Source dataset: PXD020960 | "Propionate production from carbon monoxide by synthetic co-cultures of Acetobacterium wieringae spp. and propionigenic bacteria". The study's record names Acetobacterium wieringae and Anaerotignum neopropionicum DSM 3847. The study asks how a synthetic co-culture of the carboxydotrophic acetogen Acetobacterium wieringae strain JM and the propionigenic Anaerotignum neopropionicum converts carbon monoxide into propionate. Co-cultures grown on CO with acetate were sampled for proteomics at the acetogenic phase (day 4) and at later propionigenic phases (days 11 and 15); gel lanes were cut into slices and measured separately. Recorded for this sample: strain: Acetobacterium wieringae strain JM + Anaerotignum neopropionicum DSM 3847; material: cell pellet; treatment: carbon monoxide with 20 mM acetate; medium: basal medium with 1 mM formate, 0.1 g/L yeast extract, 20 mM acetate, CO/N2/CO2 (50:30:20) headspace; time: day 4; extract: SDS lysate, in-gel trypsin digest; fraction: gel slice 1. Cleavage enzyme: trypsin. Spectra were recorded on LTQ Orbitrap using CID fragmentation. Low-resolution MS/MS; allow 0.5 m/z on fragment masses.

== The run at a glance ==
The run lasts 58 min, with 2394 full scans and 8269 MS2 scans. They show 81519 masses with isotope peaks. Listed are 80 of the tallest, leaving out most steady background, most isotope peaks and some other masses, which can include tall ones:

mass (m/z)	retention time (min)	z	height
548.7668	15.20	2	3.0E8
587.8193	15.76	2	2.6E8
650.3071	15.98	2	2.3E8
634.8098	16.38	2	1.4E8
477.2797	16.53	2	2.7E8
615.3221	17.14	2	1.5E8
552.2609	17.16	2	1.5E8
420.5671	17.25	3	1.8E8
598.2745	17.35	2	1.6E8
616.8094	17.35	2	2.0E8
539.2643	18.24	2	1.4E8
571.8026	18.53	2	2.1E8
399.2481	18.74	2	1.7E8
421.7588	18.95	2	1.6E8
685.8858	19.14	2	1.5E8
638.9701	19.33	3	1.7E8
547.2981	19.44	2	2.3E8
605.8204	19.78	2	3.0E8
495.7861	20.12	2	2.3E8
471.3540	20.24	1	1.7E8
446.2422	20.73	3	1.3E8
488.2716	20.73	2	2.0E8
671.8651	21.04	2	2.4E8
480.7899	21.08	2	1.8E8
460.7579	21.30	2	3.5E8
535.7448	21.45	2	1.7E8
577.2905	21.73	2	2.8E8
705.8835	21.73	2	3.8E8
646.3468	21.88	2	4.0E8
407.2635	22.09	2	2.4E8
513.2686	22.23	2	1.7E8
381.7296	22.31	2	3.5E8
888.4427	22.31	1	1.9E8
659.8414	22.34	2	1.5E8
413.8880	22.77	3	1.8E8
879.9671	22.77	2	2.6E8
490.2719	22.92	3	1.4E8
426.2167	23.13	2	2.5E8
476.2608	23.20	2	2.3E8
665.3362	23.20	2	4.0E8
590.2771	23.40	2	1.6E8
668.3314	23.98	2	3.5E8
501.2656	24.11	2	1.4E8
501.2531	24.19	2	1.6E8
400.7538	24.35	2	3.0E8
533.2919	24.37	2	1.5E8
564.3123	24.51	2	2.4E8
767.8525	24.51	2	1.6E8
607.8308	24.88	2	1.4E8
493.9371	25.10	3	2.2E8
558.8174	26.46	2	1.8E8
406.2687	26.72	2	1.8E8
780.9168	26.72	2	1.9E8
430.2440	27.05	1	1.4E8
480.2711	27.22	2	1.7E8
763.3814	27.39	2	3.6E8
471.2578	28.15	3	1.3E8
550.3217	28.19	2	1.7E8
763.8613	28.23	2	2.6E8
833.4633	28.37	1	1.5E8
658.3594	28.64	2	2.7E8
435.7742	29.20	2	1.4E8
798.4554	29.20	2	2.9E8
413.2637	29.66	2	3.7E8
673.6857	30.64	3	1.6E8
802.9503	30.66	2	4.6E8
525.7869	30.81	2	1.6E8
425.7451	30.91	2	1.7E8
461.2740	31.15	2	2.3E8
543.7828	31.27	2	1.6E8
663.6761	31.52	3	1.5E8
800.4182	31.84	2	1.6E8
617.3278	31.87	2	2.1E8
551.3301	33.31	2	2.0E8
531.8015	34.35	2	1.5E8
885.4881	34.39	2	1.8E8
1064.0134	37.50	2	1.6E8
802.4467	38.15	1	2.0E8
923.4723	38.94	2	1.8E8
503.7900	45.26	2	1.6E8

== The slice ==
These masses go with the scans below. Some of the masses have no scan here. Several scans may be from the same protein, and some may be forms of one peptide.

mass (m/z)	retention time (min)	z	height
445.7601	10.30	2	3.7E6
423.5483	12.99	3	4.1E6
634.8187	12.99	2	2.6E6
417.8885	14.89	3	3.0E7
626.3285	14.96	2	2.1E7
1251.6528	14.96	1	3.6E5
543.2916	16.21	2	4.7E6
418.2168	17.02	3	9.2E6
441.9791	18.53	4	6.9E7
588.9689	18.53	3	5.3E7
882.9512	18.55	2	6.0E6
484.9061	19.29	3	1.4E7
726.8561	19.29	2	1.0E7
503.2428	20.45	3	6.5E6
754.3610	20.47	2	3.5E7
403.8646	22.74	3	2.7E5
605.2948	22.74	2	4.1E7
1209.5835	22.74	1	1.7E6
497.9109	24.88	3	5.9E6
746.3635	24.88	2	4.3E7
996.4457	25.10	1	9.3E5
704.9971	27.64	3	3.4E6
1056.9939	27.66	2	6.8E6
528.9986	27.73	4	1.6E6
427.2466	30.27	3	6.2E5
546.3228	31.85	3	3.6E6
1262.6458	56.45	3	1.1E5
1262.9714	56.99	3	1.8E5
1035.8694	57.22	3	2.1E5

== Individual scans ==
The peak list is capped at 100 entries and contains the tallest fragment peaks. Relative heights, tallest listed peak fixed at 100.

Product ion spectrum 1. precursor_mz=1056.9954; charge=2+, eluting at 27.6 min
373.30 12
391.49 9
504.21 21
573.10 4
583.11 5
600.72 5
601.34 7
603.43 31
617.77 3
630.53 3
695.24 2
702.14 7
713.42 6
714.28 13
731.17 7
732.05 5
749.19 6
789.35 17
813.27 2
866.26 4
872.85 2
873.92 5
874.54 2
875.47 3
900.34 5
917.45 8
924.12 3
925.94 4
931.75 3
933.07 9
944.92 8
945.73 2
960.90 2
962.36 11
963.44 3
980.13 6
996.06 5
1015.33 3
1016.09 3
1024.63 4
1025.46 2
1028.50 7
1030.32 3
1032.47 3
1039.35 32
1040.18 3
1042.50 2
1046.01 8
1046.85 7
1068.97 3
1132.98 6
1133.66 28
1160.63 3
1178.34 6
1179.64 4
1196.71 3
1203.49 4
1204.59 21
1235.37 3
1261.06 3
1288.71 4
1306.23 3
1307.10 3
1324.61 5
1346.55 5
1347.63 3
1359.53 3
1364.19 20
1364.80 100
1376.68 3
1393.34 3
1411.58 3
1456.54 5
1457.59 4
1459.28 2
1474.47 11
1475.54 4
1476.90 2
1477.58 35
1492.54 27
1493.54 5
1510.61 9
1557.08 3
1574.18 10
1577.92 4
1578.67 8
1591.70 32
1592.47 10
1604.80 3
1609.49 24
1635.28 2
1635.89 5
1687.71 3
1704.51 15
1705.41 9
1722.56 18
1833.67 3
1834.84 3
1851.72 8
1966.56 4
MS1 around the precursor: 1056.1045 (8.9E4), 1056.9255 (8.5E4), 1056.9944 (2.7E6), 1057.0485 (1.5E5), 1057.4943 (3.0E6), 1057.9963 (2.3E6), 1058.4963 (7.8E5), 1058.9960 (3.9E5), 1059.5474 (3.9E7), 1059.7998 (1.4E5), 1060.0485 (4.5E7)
Ranking:
- TFDNGTIC[Carbamidomethyl]ASEQSVVIEDK (confidence 0.99)
Fragment annotation:
y12: 1364.80
y13: 1477.58
a10: 1039.35
b15-H2O: 1591.70
y5: 603.43
y10: 1133.66
b14-H2O: 1492.54
b15: 1609.49
y11: 1204.59
y4: 504.21
b16: 1722.56
y7: 789.35
y3-H2O: 373.30
b9-H2O: 962.36
b14: 1510.61
y17²⁺: 933.07
y14: 1578.67
y8: 917.45
b17: 1851.72
b7-H2O: 731.17
y9-H2O: 1028.50
b7: 749.19
b11-H2O: 1178.34
b12: 1324.61
y12-H2O: 1346.55
y15: 1635.89
y8-NH3: 900.34
b13: 1411.58
y16²⁺: 875.47
b17-H2O: 1833.67

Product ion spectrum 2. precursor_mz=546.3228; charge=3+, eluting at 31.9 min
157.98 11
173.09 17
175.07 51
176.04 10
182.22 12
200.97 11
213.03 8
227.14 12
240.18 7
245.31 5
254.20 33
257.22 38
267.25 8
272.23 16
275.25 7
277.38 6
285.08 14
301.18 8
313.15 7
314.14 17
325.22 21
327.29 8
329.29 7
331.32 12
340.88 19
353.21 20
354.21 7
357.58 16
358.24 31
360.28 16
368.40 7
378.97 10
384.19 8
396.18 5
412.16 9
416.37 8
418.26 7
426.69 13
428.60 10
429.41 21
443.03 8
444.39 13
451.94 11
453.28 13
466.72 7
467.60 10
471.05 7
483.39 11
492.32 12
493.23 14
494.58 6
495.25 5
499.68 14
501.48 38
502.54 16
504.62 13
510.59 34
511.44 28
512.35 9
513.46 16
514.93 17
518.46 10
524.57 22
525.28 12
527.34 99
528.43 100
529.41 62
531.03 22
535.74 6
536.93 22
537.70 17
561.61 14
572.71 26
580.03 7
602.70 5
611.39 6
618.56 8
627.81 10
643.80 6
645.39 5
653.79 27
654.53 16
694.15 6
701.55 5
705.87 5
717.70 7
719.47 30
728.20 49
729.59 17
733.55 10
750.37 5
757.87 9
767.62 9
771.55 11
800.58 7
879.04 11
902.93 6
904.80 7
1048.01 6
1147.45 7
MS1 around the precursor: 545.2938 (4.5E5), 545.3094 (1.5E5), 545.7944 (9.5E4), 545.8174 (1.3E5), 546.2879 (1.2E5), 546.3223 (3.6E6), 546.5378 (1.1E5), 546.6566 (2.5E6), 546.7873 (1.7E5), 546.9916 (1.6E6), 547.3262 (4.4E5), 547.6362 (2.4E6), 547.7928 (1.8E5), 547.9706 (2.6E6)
Ranking:
- IILNAAGNINAQIVGR (confidence 0.90)
Fragment annotation:
y1: 175.07
b7: 653.79
y5: 572.71
b11-H2O²⁺: 524.57
y9²⁺: 493.23
y4: 444.39
y3: 331.32
y7: 757.87
b8: 767.62
y6: 643.80

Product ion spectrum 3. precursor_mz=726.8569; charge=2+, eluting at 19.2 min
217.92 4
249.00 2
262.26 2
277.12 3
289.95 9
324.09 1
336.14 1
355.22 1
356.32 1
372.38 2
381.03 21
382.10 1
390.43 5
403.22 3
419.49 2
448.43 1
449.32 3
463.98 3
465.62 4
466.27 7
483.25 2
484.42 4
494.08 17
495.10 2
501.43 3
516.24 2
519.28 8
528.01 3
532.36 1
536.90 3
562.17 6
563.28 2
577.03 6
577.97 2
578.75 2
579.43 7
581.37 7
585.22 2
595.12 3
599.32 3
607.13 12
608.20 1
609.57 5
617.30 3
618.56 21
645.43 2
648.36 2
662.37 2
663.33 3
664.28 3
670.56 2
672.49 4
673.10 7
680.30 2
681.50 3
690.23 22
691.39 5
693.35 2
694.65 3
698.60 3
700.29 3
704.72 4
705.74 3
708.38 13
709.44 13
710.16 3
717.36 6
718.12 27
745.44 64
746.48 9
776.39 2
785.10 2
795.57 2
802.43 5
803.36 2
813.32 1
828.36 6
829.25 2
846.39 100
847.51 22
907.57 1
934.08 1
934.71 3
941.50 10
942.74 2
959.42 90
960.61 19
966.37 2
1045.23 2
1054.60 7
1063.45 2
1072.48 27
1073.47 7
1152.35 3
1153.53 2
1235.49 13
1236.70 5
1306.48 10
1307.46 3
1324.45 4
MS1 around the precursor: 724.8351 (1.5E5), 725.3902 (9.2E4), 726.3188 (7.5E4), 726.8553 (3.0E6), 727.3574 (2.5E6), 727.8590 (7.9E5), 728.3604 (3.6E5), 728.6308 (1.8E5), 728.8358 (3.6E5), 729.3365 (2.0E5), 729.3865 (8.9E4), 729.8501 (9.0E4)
Ranking:
- GC[Carbamidomethyl]YILTPEEKDK (confidence 0.99)
Fragment annotation:
y7: 846.39
y8: 959.42
y6: 745.44
y9: 1072.48
b6-H2O: 690.23
y7 M+1: 847.51
y10²⁺: 618.56
b3: 381.03
y8 M+1: 960.61
b4: 494.08
y10: 1235.49
b6: 708.38
b5: 607.13
y8-H2O: 941.50
b11: 1306.48
y6 M+1: 746.48
y4: 519.28
a4: 466.27
y9 M+1: 1073.47
y9-H2O: 1054.60
y7-H2O: 828.36
b6-H2O M+1: 691.39
b2: 217.92
b11 M+1: 1307.46
y5: 648.36
b9-H2O: 1045.23
b9: 1063.45
b4 M+1: 495.10
b3 M+1: 382.10
b5 M+1: 608.20

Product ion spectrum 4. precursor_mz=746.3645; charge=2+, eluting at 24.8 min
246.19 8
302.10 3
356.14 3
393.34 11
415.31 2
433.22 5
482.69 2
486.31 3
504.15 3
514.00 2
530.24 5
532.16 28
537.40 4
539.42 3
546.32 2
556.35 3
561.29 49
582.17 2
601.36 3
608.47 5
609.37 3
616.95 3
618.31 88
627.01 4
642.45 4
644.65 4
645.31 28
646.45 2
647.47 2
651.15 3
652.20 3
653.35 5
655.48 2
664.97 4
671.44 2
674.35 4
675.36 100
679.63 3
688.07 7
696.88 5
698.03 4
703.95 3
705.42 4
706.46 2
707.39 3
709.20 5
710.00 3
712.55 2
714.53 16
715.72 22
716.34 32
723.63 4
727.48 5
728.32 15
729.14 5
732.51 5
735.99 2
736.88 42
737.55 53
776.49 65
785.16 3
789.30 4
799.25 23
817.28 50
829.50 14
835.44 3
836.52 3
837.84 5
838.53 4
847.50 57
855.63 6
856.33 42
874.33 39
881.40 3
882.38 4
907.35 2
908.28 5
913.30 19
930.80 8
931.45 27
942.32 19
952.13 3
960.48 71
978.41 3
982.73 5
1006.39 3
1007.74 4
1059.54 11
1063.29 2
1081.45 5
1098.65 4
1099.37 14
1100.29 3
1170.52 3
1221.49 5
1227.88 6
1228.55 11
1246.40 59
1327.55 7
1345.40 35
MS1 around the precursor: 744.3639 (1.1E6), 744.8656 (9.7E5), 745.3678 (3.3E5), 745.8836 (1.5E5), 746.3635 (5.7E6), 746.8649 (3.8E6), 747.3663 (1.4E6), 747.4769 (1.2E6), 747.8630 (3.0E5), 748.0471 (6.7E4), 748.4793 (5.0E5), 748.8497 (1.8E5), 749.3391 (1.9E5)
Ranking:
- DADMVLATGGPAM[Oxidation]VK (confidence 0.99)
Fragment annotation:
y7: 675.36
y6: 618.31
y10: 960.48
y8: 776.49
b13: 1246.40
y9: 847.50
parent-H2O²⁺: 737.55
b8: 817.28
y5: 561.29
b9-H2O: 856.33
b9: 874.33
b7: 716.34
b6: 645.31
b5: 532.16
b10: 931.45
b8-H2O: 799.25
b10-H2O: 913.30
y9-H2O: 829.50
b12: 1099.37
b13-H2O: 1228.55
y11: 1059.54
y3: 393.34
y2: 246.19
b14-H2O: 1327.55
b12-H2O: 1081.45
b4: 433.22
y13²⁺: 653.35
b12 M+1: 1100.29
a5: 504.15
y6-NH3: 601.36
b3: 302.10
b6 M+1: 646.45

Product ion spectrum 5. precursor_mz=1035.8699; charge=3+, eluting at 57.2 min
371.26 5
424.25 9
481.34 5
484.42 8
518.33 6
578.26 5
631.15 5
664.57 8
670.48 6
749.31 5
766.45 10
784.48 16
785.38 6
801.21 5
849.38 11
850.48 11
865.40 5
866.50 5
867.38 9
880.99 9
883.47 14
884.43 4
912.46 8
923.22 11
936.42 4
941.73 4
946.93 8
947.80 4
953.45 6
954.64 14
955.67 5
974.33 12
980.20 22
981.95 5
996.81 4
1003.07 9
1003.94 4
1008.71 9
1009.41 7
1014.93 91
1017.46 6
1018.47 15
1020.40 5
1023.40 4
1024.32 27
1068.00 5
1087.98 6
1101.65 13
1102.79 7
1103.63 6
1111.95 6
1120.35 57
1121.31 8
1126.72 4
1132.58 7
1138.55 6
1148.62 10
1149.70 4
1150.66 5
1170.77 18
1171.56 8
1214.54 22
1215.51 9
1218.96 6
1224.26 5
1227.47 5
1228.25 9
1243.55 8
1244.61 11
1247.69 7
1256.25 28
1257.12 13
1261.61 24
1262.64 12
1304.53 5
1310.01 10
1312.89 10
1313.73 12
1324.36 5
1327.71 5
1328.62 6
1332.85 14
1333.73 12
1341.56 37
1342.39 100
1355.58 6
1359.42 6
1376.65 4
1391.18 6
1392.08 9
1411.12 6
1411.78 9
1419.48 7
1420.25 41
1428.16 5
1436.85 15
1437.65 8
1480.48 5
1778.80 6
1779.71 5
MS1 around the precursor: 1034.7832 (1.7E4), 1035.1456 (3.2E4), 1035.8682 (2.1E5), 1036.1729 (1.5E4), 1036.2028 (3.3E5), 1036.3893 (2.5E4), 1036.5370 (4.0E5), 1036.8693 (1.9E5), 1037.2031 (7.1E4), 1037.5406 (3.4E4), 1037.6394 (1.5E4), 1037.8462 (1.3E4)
Ranking:
- PAVGVGNGNTPALIDESADILM[Oxidation]AVNSVIHSK (confidence 0.99)
Fragment annotation:
y21²⁺: 1120.35
y26²⁺: 1341.56
y24²⁺: 1256.25
b14: 1261.61
y11: 1214.54
y22²⁺: 1170.77
y7: 784.48
b12-NH3: 1018.47
b29²⁺: 1436.85
y8: 883.47
y26-H2O²⁺: 1332.85
y9: 954.64
y10: 1101.65
b14 M+1: 1262.64
y17²⁺: 923.22
b10-NH3: 850.48
b14-NH3: 1244.61
b10-H2O: 849.38
b13: 1148.62
b9 or y7-H2O: 766.45
y11 M+1: 1215.51
b21²⁺: 1003.07
b5: 424.25
b10: 867.38
b19-H2O²⁺: 880.99
y12²⁺: 664.57
b20²⁺ or y28³⁺: 946.93
b14-H2O: 1243.55
y4: 484.42
y10 M+1: 1102.79
y27²⁺: 1391.18
b19: 1778.80
y7 M+1: 785.38
y6: 670.48
b12-H2O: 1017.46
y12: 1327.71
b30²⁺: 1480.48
y9 M+1: 955.67
b7-NH3: 578.26
y3: 371.26
b6: 481.34
b9-NH3: 749.31
y15²⁺: 801.21
b19 M+1: 1779.71
b13 M+1: 1149.70
y8 M+1: 884.43
b15: 1376.65

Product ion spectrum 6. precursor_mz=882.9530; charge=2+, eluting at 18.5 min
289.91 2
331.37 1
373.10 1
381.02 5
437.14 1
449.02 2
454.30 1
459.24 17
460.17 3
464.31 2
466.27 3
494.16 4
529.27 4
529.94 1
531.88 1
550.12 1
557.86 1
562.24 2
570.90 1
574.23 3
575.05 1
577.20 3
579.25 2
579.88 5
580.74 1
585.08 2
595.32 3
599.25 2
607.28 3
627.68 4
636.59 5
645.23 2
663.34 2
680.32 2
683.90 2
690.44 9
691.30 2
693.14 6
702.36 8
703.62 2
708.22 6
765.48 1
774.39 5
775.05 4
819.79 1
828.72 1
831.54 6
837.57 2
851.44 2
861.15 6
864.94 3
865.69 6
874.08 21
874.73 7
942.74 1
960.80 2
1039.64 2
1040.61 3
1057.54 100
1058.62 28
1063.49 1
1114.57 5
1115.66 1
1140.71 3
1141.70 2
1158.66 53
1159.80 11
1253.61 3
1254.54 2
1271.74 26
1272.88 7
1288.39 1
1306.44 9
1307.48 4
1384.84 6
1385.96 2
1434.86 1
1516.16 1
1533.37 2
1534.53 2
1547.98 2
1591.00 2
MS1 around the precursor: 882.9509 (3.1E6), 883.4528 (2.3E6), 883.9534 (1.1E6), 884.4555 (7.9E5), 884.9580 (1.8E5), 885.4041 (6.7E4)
Against scan 3, this peptide measures about 312.19 Da heavier. Recurring here: scan 3's b3, b4, b5, b6 and b11. Shifted by that mass: that scan's y4 to 831.54 (y7 here), y6 to 1057.54 (y9 here), y7 to 1158.66 (y10 here), y8 to 1271.74 (y11 here), y9 to 1384.84 (y12 here).
Ranking:
- GC[Carbamidomethyl]YILTPEEKDKVGR (confidence 0.99)
Fragment annotation:
y9: 1057.54
y10: 1158.66
y9 M+1: 1058.62
y11: 1271.74
parent-H2O²⁺: 874.08
y4: 459.24
y10 M+1: 1159.80
b11: 1306.44
b6-H2O: 690.44
y6: 702.36
y11 M+1: 1272.88
y7: 831.54
y12: 1384.84
b6: 708.22
y12²⁺: 693.14
b3: 381.02
y10²⁺: 579.88
y13²⁺: 774.39
y11²⁺: 636.59
y9²⁺: 529.27
b11 M+1: 1307.48
b4: 494.16
y5: 574.23
b5: 607.28
y11-H2O: 1253.61
y4 M+1: 460.17
a4: 466.27
y9-NH3: 1040.61
a5: 579.25
a6: 680.32
y9-H2O: 1039.64
y12 M+1: 1385.96
b6-H2O M+1: 691.30
y5 M+1: 575.05

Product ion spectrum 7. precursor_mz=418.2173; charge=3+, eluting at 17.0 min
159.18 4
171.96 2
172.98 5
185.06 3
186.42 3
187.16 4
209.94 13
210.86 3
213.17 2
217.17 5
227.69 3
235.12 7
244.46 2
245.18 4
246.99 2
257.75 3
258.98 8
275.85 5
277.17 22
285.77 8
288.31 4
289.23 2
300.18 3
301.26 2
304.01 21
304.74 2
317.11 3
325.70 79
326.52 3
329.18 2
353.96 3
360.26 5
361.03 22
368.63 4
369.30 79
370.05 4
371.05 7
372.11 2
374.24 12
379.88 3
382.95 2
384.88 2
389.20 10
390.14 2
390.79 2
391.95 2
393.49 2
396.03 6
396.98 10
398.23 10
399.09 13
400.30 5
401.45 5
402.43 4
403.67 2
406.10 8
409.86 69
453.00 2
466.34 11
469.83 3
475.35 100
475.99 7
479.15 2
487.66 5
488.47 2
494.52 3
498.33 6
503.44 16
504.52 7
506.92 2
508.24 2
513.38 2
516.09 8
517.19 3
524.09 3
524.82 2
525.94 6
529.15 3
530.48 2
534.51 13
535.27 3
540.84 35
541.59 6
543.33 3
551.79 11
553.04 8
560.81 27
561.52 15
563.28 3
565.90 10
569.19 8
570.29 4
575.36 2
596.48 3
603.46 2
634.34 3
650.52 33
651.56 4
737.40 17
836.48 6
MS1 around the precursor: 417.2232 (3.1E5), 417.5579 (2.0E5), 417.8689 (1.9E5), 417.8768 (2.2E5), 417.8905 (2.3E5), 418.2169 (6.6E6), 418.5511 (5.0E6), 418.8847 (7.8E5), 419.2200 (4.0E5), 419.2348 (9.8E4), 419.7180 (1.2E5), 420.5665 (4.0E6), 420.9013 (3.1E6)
Ranking:
- N[Deamidated]GMIVSPHPTAK (confidence 0.99)
Fragment annotation:
y9²⁺: 475.35
y6²⁺: 325.70
y7²⁺: 369.30
y10²⁺: 540.84
y6: 650.52
y10³⁺: 361.03
y5²⁺: 277.17
b3: 304.01
y7: 737.40
b4-H2O or y4-NH3: 399.09
y9-H2O²⁺: 466.34
a4: 389.20
y4-H2O: 398.23
b5: 516.09
y5: 553.04
y11²⁺: 569.19
y8: 836.48
b2: 172.98
y6 M+1: 651.56
b5 M+1: 517.19

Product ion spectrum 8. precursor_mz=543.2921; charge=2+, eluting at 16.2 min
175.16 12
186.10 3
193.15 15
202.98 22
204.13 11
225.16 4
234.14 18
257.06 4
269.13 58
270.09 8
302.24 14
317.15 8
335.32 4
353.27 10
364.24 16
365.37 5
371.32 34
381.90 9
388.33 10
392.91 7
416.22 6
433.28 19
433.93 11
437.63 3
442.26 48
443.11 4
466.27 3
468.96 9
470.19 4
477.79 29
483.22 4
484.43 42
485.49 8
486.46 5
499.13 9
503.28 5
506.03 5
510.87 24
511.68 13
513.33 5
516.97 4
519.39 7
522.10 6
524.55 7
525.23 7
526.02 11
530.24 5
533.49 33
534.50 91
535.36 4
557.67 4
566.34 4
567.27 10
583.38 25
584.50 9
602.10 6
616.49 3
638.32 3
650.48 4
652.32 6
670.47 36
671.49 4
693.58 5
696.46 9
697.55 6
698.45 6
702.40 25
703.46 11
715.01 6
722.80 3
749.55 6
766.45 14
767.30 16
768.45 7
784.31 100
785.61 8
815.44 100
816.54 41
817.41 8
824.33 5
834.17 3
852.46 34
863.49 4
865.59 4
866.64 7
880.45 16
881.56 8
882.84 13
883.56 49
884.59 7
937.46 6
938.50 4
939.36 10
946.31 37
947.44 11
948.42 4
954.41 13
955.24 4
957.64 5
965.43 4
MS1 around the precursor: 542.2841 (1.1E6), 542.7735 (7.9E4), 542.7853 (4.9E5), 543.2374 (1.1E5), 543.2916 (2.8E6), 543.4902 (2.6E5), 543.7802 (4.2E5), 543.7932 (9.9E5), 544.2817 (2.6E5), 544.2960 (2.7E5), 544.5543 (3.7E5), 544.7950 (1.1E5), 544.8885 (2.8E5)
Relative to scan 5, the neutral mass is about 2020.02 Da lighter. Shared peaks include scan 5's y3, y4, y6, y7 and y8.
Ranking:
- MAVNSVIHSK (confidence 0.99)
Fragment annotation:
y7: 784.31
parent-H2O²⁺: 534.50
y8: 883.56
y8²⁺: 442.26
y4: 484.43
y6: 670.47
y3: 371.32
b8: 852.46
y9²⁺: 477.79
y5: 583.38
b2: 202.98
y2: 234.14
b3: 302.24
y7-H2O: 766.45
a2: 175.16
y3-H2O: 353.27
a4: 388.33
y5 M+1: 584.50
y9-H2O²⁺: 468.96
y4 M+1: 485.49
y8 M+1: 884.59
b4: 416.22
b7-NH3: 698.45
b5: 503.28
y6 M+1: 671.49
y8-H2O: 865.59
y5-NH3: 566.34
y4-H2O: 466.27

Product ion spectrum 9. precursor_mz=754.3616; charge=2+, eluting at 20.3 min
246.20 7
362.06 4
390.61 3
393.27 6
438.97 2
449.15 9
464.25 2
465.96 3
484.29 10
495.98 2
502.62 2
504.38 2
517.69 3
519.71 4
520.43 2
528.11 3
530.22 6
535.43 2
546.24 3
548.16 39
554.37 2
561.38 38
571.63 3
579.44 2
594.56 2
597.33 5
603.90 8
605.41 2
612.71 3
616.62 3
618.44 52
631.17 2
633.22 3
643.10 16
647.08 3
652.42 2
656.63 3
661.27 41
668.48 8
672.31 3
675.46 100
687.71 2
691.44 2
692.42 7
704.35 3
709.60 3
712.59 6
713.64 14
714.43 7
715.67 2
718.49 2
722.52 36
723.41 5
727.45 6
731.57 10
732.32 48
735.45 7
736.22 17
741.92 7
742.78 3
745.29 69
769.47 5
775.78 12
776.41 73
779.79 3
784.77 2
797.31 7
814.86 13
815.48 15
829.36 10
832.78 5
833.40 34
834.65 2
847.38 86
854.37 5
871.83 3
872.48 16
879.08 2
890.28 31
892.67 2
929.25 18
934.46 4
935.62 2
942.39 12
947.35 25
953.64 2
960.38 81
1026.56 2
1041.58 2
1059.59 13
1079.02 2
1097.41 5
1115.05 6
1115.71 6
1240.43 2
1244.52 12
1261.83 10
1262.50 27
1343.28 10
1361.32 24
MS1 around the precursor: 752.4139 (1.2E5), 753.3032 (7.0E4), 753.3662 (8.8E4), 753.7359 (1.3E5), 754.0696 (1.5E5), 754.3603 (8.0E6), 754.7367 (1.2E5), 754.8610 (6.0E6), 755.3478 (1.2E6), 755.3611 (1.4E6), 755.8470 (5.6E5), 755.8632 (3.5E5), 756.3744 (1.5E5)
Against scan 4, this peptide measures about 15.99 Da heavier. Shared peaks include that scan's y3, y5, y6, y7, y8, y9, y10 and y11. Moved by the same mass: that scan's b4 to 449.15, b5 to 548.16, b6 to 661.27, b7 to 732.32, b8 to 833.40.
Ranking:
- DADM[Oxidation]VLATGGPAM[Oxidation]VK (confidence 0.99)
Fragment annotation:
y7: 675.46
y9: 847.38
y10: 960.38
y8: 776.41
parent-H2O²⁺: 745.29
y6: 618.44
b7: 732.32
b6: 661.27
b5: 548.16
y5: 561.38
b8: 833.40
b9: 890.28
b13: 1262.50
b10: 947.35
b9-H2O: 872.48
b8-H2O: 815.48
y11: 1059.59
b13-H2O: 1244.52
y9-H2O: 829.36
b4: 449.15
y12²⁺: 603.90
y2: 246.20
y3: 393.27
b5-H2O: 530.22
b12-H2O: 1097.41
a6: 633.22
a7: 704.35
y4: 464.25
y11-H2O: 1041.58

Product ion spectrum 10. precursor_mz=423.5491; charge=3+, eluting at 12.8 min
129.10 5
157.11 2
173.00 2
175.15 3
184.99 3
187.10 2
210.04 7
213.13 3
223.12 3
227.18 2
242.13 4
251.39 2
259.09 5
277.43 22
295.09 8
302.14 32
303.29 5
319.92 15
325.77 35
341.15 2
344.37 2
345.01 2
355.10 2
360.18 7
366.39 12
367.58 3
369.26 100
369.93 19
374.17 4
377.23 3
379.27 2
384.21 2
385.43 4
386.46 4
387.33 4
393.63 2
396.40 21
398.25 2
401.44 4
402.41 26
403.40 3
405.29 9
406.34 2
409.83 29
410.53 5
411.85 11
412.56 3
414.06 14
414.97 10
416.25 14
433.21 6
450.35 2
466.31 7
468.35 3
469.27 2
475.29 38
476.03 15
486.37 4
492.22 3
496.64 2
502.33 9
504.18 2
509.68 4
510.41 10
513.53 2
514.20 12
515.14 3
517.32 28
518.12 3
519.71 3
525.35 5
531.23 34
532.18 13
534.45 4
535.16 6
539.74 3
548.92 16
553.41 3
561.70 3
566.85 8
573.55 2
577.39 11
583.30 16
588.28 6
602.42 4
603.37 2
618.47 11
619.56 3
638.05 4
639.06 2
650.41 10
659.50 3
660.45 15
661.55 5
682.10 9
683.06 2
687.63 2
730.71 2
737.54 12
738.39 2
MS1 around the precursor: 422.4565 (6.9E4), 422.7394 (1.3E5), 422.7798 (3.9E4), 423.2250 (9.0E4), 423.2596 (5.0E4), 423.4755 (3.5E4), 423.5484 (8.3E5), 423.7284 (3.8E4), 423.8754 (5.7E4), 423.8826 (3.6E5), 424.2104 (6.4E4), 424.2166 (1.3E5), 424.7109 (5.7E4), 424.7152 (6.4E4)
Against scan 7, this peptide measures about 16.00 Da heavier. Shared peaks include that scan's b2, y5²⁺, y6, y6²⁺, y7, y7²⁺ and y9²⁺. Shifted by that mass, divided by the ion's charge: scan 7's b3 to 319.92, y10²⁺ to 548.92, y10³⁺ to 366.39, y11²⁺ to 577.39.
Ranking:
- N[Deamidated]GM[Oxidation]IVSPHPTAK (confidence 0.99)
Fragment annotation:
y7²⁺: 369.26
y9²⁺: 475.29
y6²⁺: 325.77
b3-H2O or y3-NH3: 302.14
y8-H2O²⁺: 409.83
b10-H2O²⁺: 517.32
y5²⁺: 277.43
y10²⁺: 548.92
b3: 319.92
y4: 416.25
b5-H2O: 514.20
y10³⁺: 366.39
y7: 737.54
y11²⁺: 577.39
y6: 650.41
b4: 433.21
y7 M+1: 738.39
b2: 173.00

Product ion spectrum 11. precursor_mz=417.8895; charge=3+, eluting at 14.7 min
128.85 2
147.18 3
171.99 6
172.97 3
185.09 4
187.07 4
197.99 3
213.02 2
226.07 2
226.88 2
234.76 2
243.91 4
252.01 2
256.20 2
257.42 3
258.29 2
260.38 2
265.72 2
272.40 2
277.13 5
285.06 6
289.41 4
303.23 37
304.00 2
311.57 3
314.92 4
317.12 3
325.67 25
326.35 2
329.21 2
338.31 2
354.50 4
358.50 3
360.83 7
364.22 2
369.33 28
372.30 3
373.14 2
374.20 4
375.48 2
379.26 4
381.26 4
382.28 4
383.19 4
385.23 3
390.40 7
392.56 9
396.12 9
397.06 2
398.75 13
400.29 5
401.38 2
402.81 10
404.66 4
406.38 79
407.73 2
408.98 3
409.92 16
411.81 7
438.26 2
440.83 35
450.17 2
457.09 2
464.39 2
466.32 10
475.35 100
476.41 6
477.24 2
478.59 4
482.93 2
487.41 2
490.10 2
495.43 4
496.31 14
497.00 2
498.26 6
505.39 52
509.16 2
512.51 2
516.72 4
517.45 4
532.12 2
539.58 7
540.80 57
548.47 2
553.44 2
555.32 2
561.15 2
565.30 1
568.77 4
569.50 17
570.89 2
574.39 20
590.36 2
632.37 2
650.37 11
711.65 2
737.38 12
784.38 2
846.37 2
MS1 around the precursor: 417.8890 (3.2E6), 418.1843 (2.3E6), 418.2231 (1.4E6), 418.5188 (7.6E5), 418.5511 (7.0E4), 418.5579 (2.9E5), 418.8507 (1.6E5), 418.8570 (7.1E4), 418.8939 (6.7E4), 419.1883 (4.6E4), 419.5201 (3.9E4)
Relative to scan 7, the neutral mass is about 0.98 Da lighter. Recurring here: scan 7's y6, y6²⁺, y7, y7²⁺, y9²⁺, y10²⁺ and y11²⁺.
Ranking:
- NGMIVSPHPTAK (confidence 0.99)
Fragment annotation:
y9²⁺: 475.35
y10²⁺: 540.80
b3: 303.23
y7²⁺: 369.33
y6²⁺: 325.67
y11²⁺: 569.50
b8-H2O²⁺ or y8-H2O²⁺: 409.92
y7: 737.38
y6: 650.37
y9-H2O²⁺: 466.32
b2: 171.99
y1: 147.18

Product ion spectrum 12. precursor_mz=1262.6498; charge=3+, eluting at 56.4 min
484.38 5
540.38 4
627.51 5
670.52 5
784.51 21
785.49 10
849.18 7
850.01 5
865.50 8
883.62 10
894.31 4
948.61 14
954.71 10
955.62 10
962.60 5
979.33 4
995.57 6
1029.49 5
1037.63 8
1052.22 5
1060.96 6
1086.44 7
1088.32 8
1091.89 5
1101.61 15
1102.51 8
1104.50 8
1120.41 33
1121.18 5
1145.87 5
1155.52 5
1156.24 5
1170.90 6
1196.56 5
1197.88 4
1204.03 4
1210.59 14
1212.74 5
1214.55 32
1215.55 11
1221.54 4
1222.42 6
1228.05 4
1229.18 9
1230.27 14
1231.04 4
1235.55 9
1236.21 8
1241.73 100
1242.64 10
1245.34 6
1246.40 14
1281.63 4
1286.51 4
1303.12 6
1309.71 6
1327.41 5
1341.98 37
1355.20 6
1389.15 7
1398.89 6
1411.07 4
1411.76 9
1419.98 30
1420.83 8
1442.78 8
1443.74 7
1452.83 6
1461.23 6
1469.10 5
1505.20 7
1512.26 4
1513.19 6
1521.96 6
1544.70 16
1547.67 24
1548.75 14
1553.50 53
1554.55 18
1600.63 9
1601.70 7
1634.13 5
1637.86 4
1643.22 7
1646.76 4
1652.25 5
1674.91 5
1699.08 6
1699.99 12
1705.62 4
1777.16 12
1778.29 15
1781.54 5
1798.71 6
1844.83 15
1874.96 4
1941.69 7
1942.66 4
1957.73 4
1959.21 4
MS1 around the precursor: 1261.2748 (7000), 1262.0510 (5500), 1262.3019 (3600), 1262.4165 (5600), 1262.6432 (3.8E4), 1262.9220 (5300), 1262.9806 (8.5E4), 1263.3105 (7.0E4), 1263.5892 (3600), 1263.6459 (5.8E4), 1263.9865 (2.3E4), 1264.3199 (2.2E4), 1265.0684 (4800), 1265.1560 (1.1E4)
Compared with scan 5, this peptide measures about 680.34 Da heavier. Shared peaks include scan 5's y7, y8, y9, y10, y11, y21²⁺, y22²⁺ and y26²⁺. Moved by the same mass, divided by the ion's charge: that scan's b5 to 1104.50 (b12 here), b10 to 1547.67 (b17 here), b29²⁺ to 1777.16 (b36²⁺ here).
Ranking:
- SAYSSGKPAVGVGNGNTPALIDESADILM[Oxidation]AVNSVIHSK (confidence 0.90)
Fragment annotation:
y31²⁺: 1553.50
y26²⁺: 1341.98
y21²⁺: 1120.41
y11: 1214.55
y28²⁺: 1419.98
b17: 1547.67
y7: 784.51
y31-H2O²⁺ or y31-NH3²⁺: 1544.70
y10: 1101.61
y17: 1844.83
b10: 948.61
b17 M+1: 1548.75
b26²⁺: 1230.27
b36²⁺: 1777.16
y11 M+1: 1215.55
y9: 954.71
y8: 883.62
y7 M+1: 785.49
y15: 1600.63
y8-H2O or y16²⁺: 865.50
b12: 1104.50
y13: 1442.78
y10 M+1: 1102.51
y15 M+1: 1601.70
y13 M+1: 1443.74
y22²⁺: 1170.90
y12-H2O: 1309.71
y4: 484.38
y6: 670.52

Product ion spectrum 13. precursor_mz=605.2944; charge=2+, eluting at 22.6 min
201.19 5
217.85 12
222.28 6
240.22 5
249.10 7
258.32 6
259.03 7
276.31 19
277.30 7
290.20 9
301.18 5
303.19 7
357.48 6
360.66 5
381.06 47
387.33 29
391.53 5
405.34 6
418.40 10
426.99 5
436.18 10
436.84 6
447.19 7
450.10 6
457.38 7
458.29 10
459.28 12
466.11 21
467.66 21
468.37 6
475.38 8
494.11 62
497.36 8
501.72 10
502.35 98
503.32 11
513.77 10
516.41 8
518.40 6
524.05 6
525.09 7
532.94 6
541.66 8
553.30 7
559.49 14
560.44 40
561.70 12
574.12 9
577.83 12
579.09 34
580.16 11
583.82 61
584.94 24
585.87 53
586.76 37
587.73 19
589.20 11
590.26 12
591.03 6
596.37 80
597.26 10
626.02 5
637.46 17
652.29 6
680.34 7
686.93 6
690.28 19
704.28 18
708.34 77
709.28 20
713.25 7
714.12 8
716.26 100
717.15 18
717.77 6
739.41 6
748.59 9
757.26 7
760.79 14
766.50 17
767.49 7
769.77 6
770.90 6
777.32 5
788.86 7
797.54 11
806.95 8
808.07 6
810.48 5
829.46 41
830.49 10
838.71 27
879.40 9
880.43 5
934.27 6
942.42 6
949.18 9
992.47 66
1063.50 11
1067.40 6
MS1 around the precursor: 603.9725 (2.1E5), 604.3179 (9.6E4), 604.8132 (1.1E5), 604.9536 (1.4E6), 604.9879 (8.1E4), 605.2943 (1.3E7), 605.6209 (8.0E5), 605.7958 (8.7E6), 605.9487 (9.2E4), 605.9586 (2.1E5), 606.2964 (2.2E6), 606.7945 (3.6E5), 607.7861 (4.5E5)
Relative to scan 3, the neutral mass is about 243.12 Da lighter. Recurring here: that scan's b2, b3, b4, b6 and b9. Shifted by that mass: scan 3's y4 to 276.31 (y2 here), y5 to 405.34 (y3 here), y6 to 502.35 (y4 here), y8 to 716.26 (y6 here), y9 to 829.46 (y7 here).
Ranking:
- GC[Carbamidomethyl]YILTPEEK (confidence 0.99)
Fragment annotation:
y6: 716.26
y4: 502.35
parent-H2O²⁺: 596.37
b6: 708.34
y8: 992.47
b4: 494.11
b3: 381.06
y7: 829.46
a4: 466.11
b6 M+1: 709.28
b6-H2O: 690.28
y2: 276.31
y6 M+1: 717.15
b2: 217.85
b5-H2O: 589.20
b9: 1063.50
y4 M+1: 503.32
y7 M+1: 830.49
y2-NH3: 259.03
y3: 405.34
b8: 934.27

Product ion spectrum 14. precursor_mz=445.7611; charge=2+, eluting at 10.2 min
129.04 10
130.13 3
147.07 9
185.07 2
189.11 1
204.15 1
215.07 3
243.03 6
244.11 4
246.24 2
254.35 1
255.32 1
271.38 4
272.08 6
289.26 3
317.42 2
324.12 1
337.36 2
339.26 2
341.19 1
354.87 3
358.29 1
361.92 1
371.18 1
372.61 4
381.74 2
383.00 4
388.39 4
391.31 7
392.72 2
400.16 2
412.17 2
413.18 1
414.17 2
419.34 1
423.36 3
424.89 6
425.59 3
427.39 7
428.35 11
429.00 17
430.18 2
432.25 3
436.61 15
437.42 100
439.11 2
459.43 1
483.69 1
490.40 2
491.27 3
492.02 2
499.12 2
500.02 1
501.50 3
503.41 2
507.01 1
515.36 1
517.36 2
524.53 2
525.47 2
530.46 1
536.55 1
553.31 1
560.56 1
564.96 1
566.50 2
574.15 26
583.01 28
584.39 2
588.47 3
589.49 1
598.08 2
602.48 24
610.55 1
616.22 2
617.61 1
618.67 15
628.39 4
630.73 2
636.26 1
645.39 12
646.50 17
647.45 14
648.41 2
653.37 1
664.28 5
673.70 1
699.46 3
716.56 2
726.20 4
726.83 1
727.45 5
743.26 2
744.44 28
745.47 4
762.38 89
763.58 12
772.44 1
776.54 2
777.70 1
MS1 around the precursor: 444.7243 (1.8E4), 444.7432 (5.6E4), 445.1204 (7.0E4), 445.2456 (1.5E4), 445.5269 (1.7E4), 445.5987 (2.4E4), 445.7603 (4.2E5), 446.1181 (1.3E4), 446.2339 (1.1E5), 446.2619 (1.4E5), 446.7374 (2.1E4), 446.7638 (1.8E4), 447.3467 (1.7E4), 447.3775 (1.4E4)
Ranking:
- KC[Carbamidomethyl]TIAAVK (confidence 0.99)
Fragment annotation:
y7: 762.38
b7: 744.44
y6: 602.48
parent-H2O²⁺: 436.61
b6: 645.39
y7 M+1: 763.58
y1-H2O: 129.04
y1: 147.07
b2-NH3: 272.08
b7-NH3: 727.45
b6-NH3: 628.39
y4: 388.39
b2: 289.26
y2: 246.24

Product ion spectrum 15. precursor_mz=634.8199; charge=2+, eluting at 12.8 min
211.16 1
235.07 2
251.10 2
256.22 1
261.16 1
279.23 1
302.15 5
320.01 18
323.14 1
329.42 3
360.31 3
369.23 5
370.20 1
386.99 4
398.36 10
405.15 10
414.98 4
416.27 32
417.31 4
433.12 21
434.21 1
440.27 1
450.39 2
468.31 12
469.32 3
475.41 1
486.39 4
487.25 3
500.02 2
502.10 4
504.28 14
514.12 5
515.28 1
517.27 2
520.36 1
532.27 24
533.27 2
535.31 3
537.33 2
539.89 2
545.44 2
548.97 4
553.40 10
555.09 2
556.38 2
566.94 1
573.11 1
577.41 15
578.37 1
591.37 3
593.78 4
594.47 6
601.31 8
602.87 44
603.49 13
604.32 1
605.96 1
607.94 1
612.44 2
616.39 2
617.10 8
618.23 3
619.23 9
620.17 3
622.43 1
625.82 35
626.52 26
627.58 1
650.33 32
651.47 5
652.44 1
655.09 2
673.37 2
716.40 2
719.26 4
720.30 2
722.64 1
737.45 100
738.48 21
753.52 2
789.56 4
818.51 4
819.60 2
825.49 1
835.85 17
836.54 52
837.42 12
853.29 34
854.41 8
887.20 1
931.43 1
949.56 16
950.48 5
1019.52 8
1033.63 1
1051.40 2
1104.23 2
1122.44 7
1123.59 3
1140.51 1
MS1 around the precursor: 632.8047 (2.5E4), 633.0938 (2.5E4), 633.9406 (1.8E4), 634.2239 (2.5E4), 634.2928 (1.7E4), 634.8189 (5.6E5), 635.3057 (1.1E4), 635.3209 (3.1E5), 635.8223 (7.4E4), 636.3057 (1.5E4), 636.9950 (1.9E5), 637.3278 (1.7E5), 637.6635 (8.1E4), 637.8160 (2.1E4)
Same neutral mass as scan 10, in a different charge state and at about the same time. Recurring here: that scan's b3, b4, y4, y6, y7, y7²⁺, y10²⁺ and y11²⁺.
Ranking:
- N[Deamidated]GM[Oxidation]IVSPHPTAK (confidence 0.99)
Fragment annotation:
y7: 737.45
y8: 836.54
parent-H2O²⁺: 625.82
b8: 853.29
y4: 416.27
y6: 650.33
b5: 532.27
y7 M+1: 738.48
b4: 433.12
b3: 320.01
y9: 949.56
y11²⁺: 577.41
a5: 504.28
y8 M+1: 837.42
a4: 405.15
y4-H2O: 398.36
y5: 553.40
b6: 619.23
b8 M+1: 854.41
b6-H2O: 601.31
b11: 1122.44
y6 M+1: 651.47
b5-H2O: 514.12
y7²⁺: 369.23
y10²⁺: 548.97
y8-H2O: 818.51
y4 M+1: 417.31
y7-H2O: 719.26
a6: 591.37
b11 M+1: 1123.59
y5-H2O: 535.31
b6 M+1: 620.17
b5 M+1: 533.27
b4 M+1: 434.21

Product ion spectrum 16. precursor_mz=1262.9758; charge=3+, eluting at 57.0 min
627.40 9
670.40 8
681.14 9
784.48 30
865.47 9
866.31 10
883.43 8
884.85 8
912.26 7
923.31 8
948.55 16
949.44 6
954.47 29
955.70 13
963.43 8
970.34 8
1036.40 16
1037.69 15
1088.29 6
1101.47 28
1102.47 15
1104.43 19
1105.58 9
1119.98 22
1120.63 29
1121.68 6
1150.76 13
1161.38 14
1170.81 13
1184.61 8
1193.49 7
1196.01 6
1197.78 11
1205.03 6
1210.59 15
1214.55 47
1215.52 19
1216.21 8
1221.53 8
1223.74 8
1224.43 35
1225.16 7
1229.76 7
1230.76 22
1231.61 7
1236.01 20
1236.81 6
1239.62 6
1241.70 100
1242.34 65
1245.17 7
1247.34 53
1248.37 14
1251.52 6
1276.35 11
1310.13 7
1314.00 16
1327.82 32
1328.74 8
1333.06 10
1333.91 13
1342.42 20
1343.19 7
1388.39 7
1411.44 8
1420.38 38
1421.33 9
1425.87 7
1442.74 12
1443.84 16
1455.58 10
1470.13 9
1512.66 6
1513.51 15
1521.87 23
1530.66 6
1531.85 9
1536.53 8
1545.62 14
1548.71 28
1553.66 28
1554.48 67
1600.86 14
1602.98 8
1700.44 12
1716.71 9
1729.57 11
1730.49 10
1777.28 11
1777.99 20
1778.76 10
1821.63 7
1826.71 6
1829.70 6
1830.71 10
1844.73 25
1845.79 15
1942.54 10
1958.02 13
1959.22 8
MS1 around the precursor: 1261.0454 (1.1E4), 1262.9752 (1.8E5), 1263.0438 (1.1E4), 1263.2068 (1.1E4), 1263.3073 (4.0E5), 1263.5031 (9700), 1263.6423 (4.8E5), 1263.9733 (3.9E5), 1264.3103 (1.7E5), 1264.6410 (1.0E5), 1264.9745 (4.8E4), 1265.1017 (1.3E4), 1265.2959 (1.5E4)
Relative to scan 12, this peptide measures about 0.98 Da heavier. Recurring here: scan 12's y13, y15, y17, y21²⁺, y22²⁺, y26²⁺, y28²⁺ and y31²⁺.
Ranking:
- SAYSSGKPAVGVGN[Deamidated]GNTPALIDESADILM[Oxidation]AVNSVIHSK (confidence 0.75)
- SAYSSGKPAVGVGNGN[Deamidated]TPALIDESADILM[Oxidation]AVNSVIHSK (confidence 0.20)
The site of the modification is ambiguous.
Fragment annotation (first sequence):
y24-H2O²⁺: 1247.34
y11: 1214.55
y28²⁺: 1420.38
y12: 1327.82
y7: 784.48
y9: 954.47
y10: 1101.47
b17: 1548.71
y31²⁺: 1553.66
y17: 1844.73
y21²⁺: 1119.98
b26²⁺: 1230.76
y26²⁺: 1342.42
y11 M+1: 1215.52
b12: 1104.43
b30-H2O²⁺: 1443.84
y31³⁺ or y19²⁺: 1036.40
y25²⁺: 1314.00
b10: 948.55
y17 M+1: 1845.79
y10 M+1: 1102.47
y14: 1513.51
b13: 1161.38
y15: 1600.86
y22²⁺: 1170.81
y18: 1958.02
y13: 1442.74
b14: 1276.35
y16: 1729.57
b36²⁺: 1777.28
y8-NH3: 866.31
y16 M+1: 1730.49
b19: 1716.71
y29²⁺: 1470.13
y16²⁺ or y8-H2O: 865.47
b7: 681.14
b12 M+1: 1105.58
y18 M+1: 1959.22
y12 M+1: 1328.74
y8: 883.43
b26-H2O²⁺: 1221.53
y6: 670.40
b33²⁺: 1602.98
b17-H2O: 1530.66
y17-H2O: 1826.71
b20: 1829.70
b10 M+1: 949.44

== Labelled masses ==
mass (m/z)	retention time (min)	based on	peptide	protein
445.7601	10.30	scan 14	KC[Carbamidomethyl]TIAAVK	adhE
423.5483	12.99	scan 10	N[Deamidated]GM[Oxidation]IVSPHPTAK	adhE
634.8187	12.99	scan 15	N[Deamidated]GM[Oxidation]IVSPHPTAK	adhE
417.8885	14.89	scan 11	NGMIVSPHPTAK	adhE
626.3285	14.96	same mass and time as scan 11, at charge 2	NGMIVSPHPTAK	adhE
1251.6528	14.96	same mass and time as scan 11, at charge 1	NGMIVSPHPTAK	adhE
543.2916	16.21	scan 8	MAVNSVIHSK	adhE
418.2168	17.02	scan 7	N[Deamidated]GMIVSPHPTAK	adhE
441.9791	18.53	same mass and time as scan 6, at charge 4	GC[Carbamidomethyl]YILTPEEKDKVGR	adhE
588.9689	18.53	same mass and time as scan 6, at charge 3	GC[Carbamidomethyl]YILTPEEKDKVGR	adhE
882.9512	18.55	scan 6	GC[Carbamidomethyl]YILTPEEKDKVGR	adhE
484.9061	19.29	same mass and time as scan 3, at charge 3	GC[Carbamidomethyl]YILTPEEKDK	adhE
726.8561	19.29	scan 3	GC[Carbamidomethyl]YILTPEEKDK	adhE
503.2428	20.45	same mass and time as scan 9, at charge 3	DADM[Oxidation]VLATGGPAM[Oxidation]VK	adhE
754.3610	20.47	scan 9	DADM[Oxidation]VLATGGPAM[Oxidation]VK	adhE
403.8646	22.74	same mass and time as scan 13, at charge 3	GC[Carbamidomethyl]YILTPEEK	adhE
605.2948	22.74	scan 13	GC[Carbamidomethyl]YILTPEEK	adhE
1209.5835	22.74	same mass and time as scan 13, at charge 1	GC[Carbamidomethyl]YILTPEEK	adhE
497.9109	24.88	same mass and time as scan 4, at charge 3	DADMVLATGGPAM[Oxidation]VK	adhE
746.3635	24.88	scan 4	DADMVLATGGPAM[Oxidation]VK	adhE
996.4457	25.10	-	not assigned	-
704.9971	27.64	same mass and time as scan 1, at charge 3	TFDNGTIC[Carbamidomethyl]ASEQSVVIEDK	adhE
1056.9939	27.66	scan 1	TFDNGTIC[Carbamidomethyl]ASEQSVVIEDK	adhE
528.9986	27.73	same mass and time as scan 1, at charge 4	TFDNGTIC[Carbamidomethyl]ASEQSVVIEDK	adhE
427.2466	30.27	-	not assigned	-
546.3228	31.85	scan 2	IILNAAGNINAQIVGR	adhE
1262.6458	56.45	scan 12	SAYSSGKPAVGVGNGNTPALIDESADILM[Oxidation]AVNSVIHSK	adhE
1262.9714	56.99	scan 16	SAYSSGKPAVGVGN[Deamidated]GNTPALIDESADILM[Oxidation]AVNSVIHSK (site uncertain)	adhE
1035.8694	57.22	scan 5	PAVGVGNGNTPALIDESADILM[Oxidation]AVNSVIHSK	adhE

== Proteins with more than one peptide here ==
- Scans 1, 2, 3, 4, 5, 6, 7, 8, 9, 10, 11, 12, 13, 14, 15 and 16: 11 peptides of Aldehyde-alcohol dehydrogenase (adhE, A0A136WFY6, Anaerotignum neopropionicum). These scans cover residues 148-167, 200-271 and 284-314 of its 880 residues.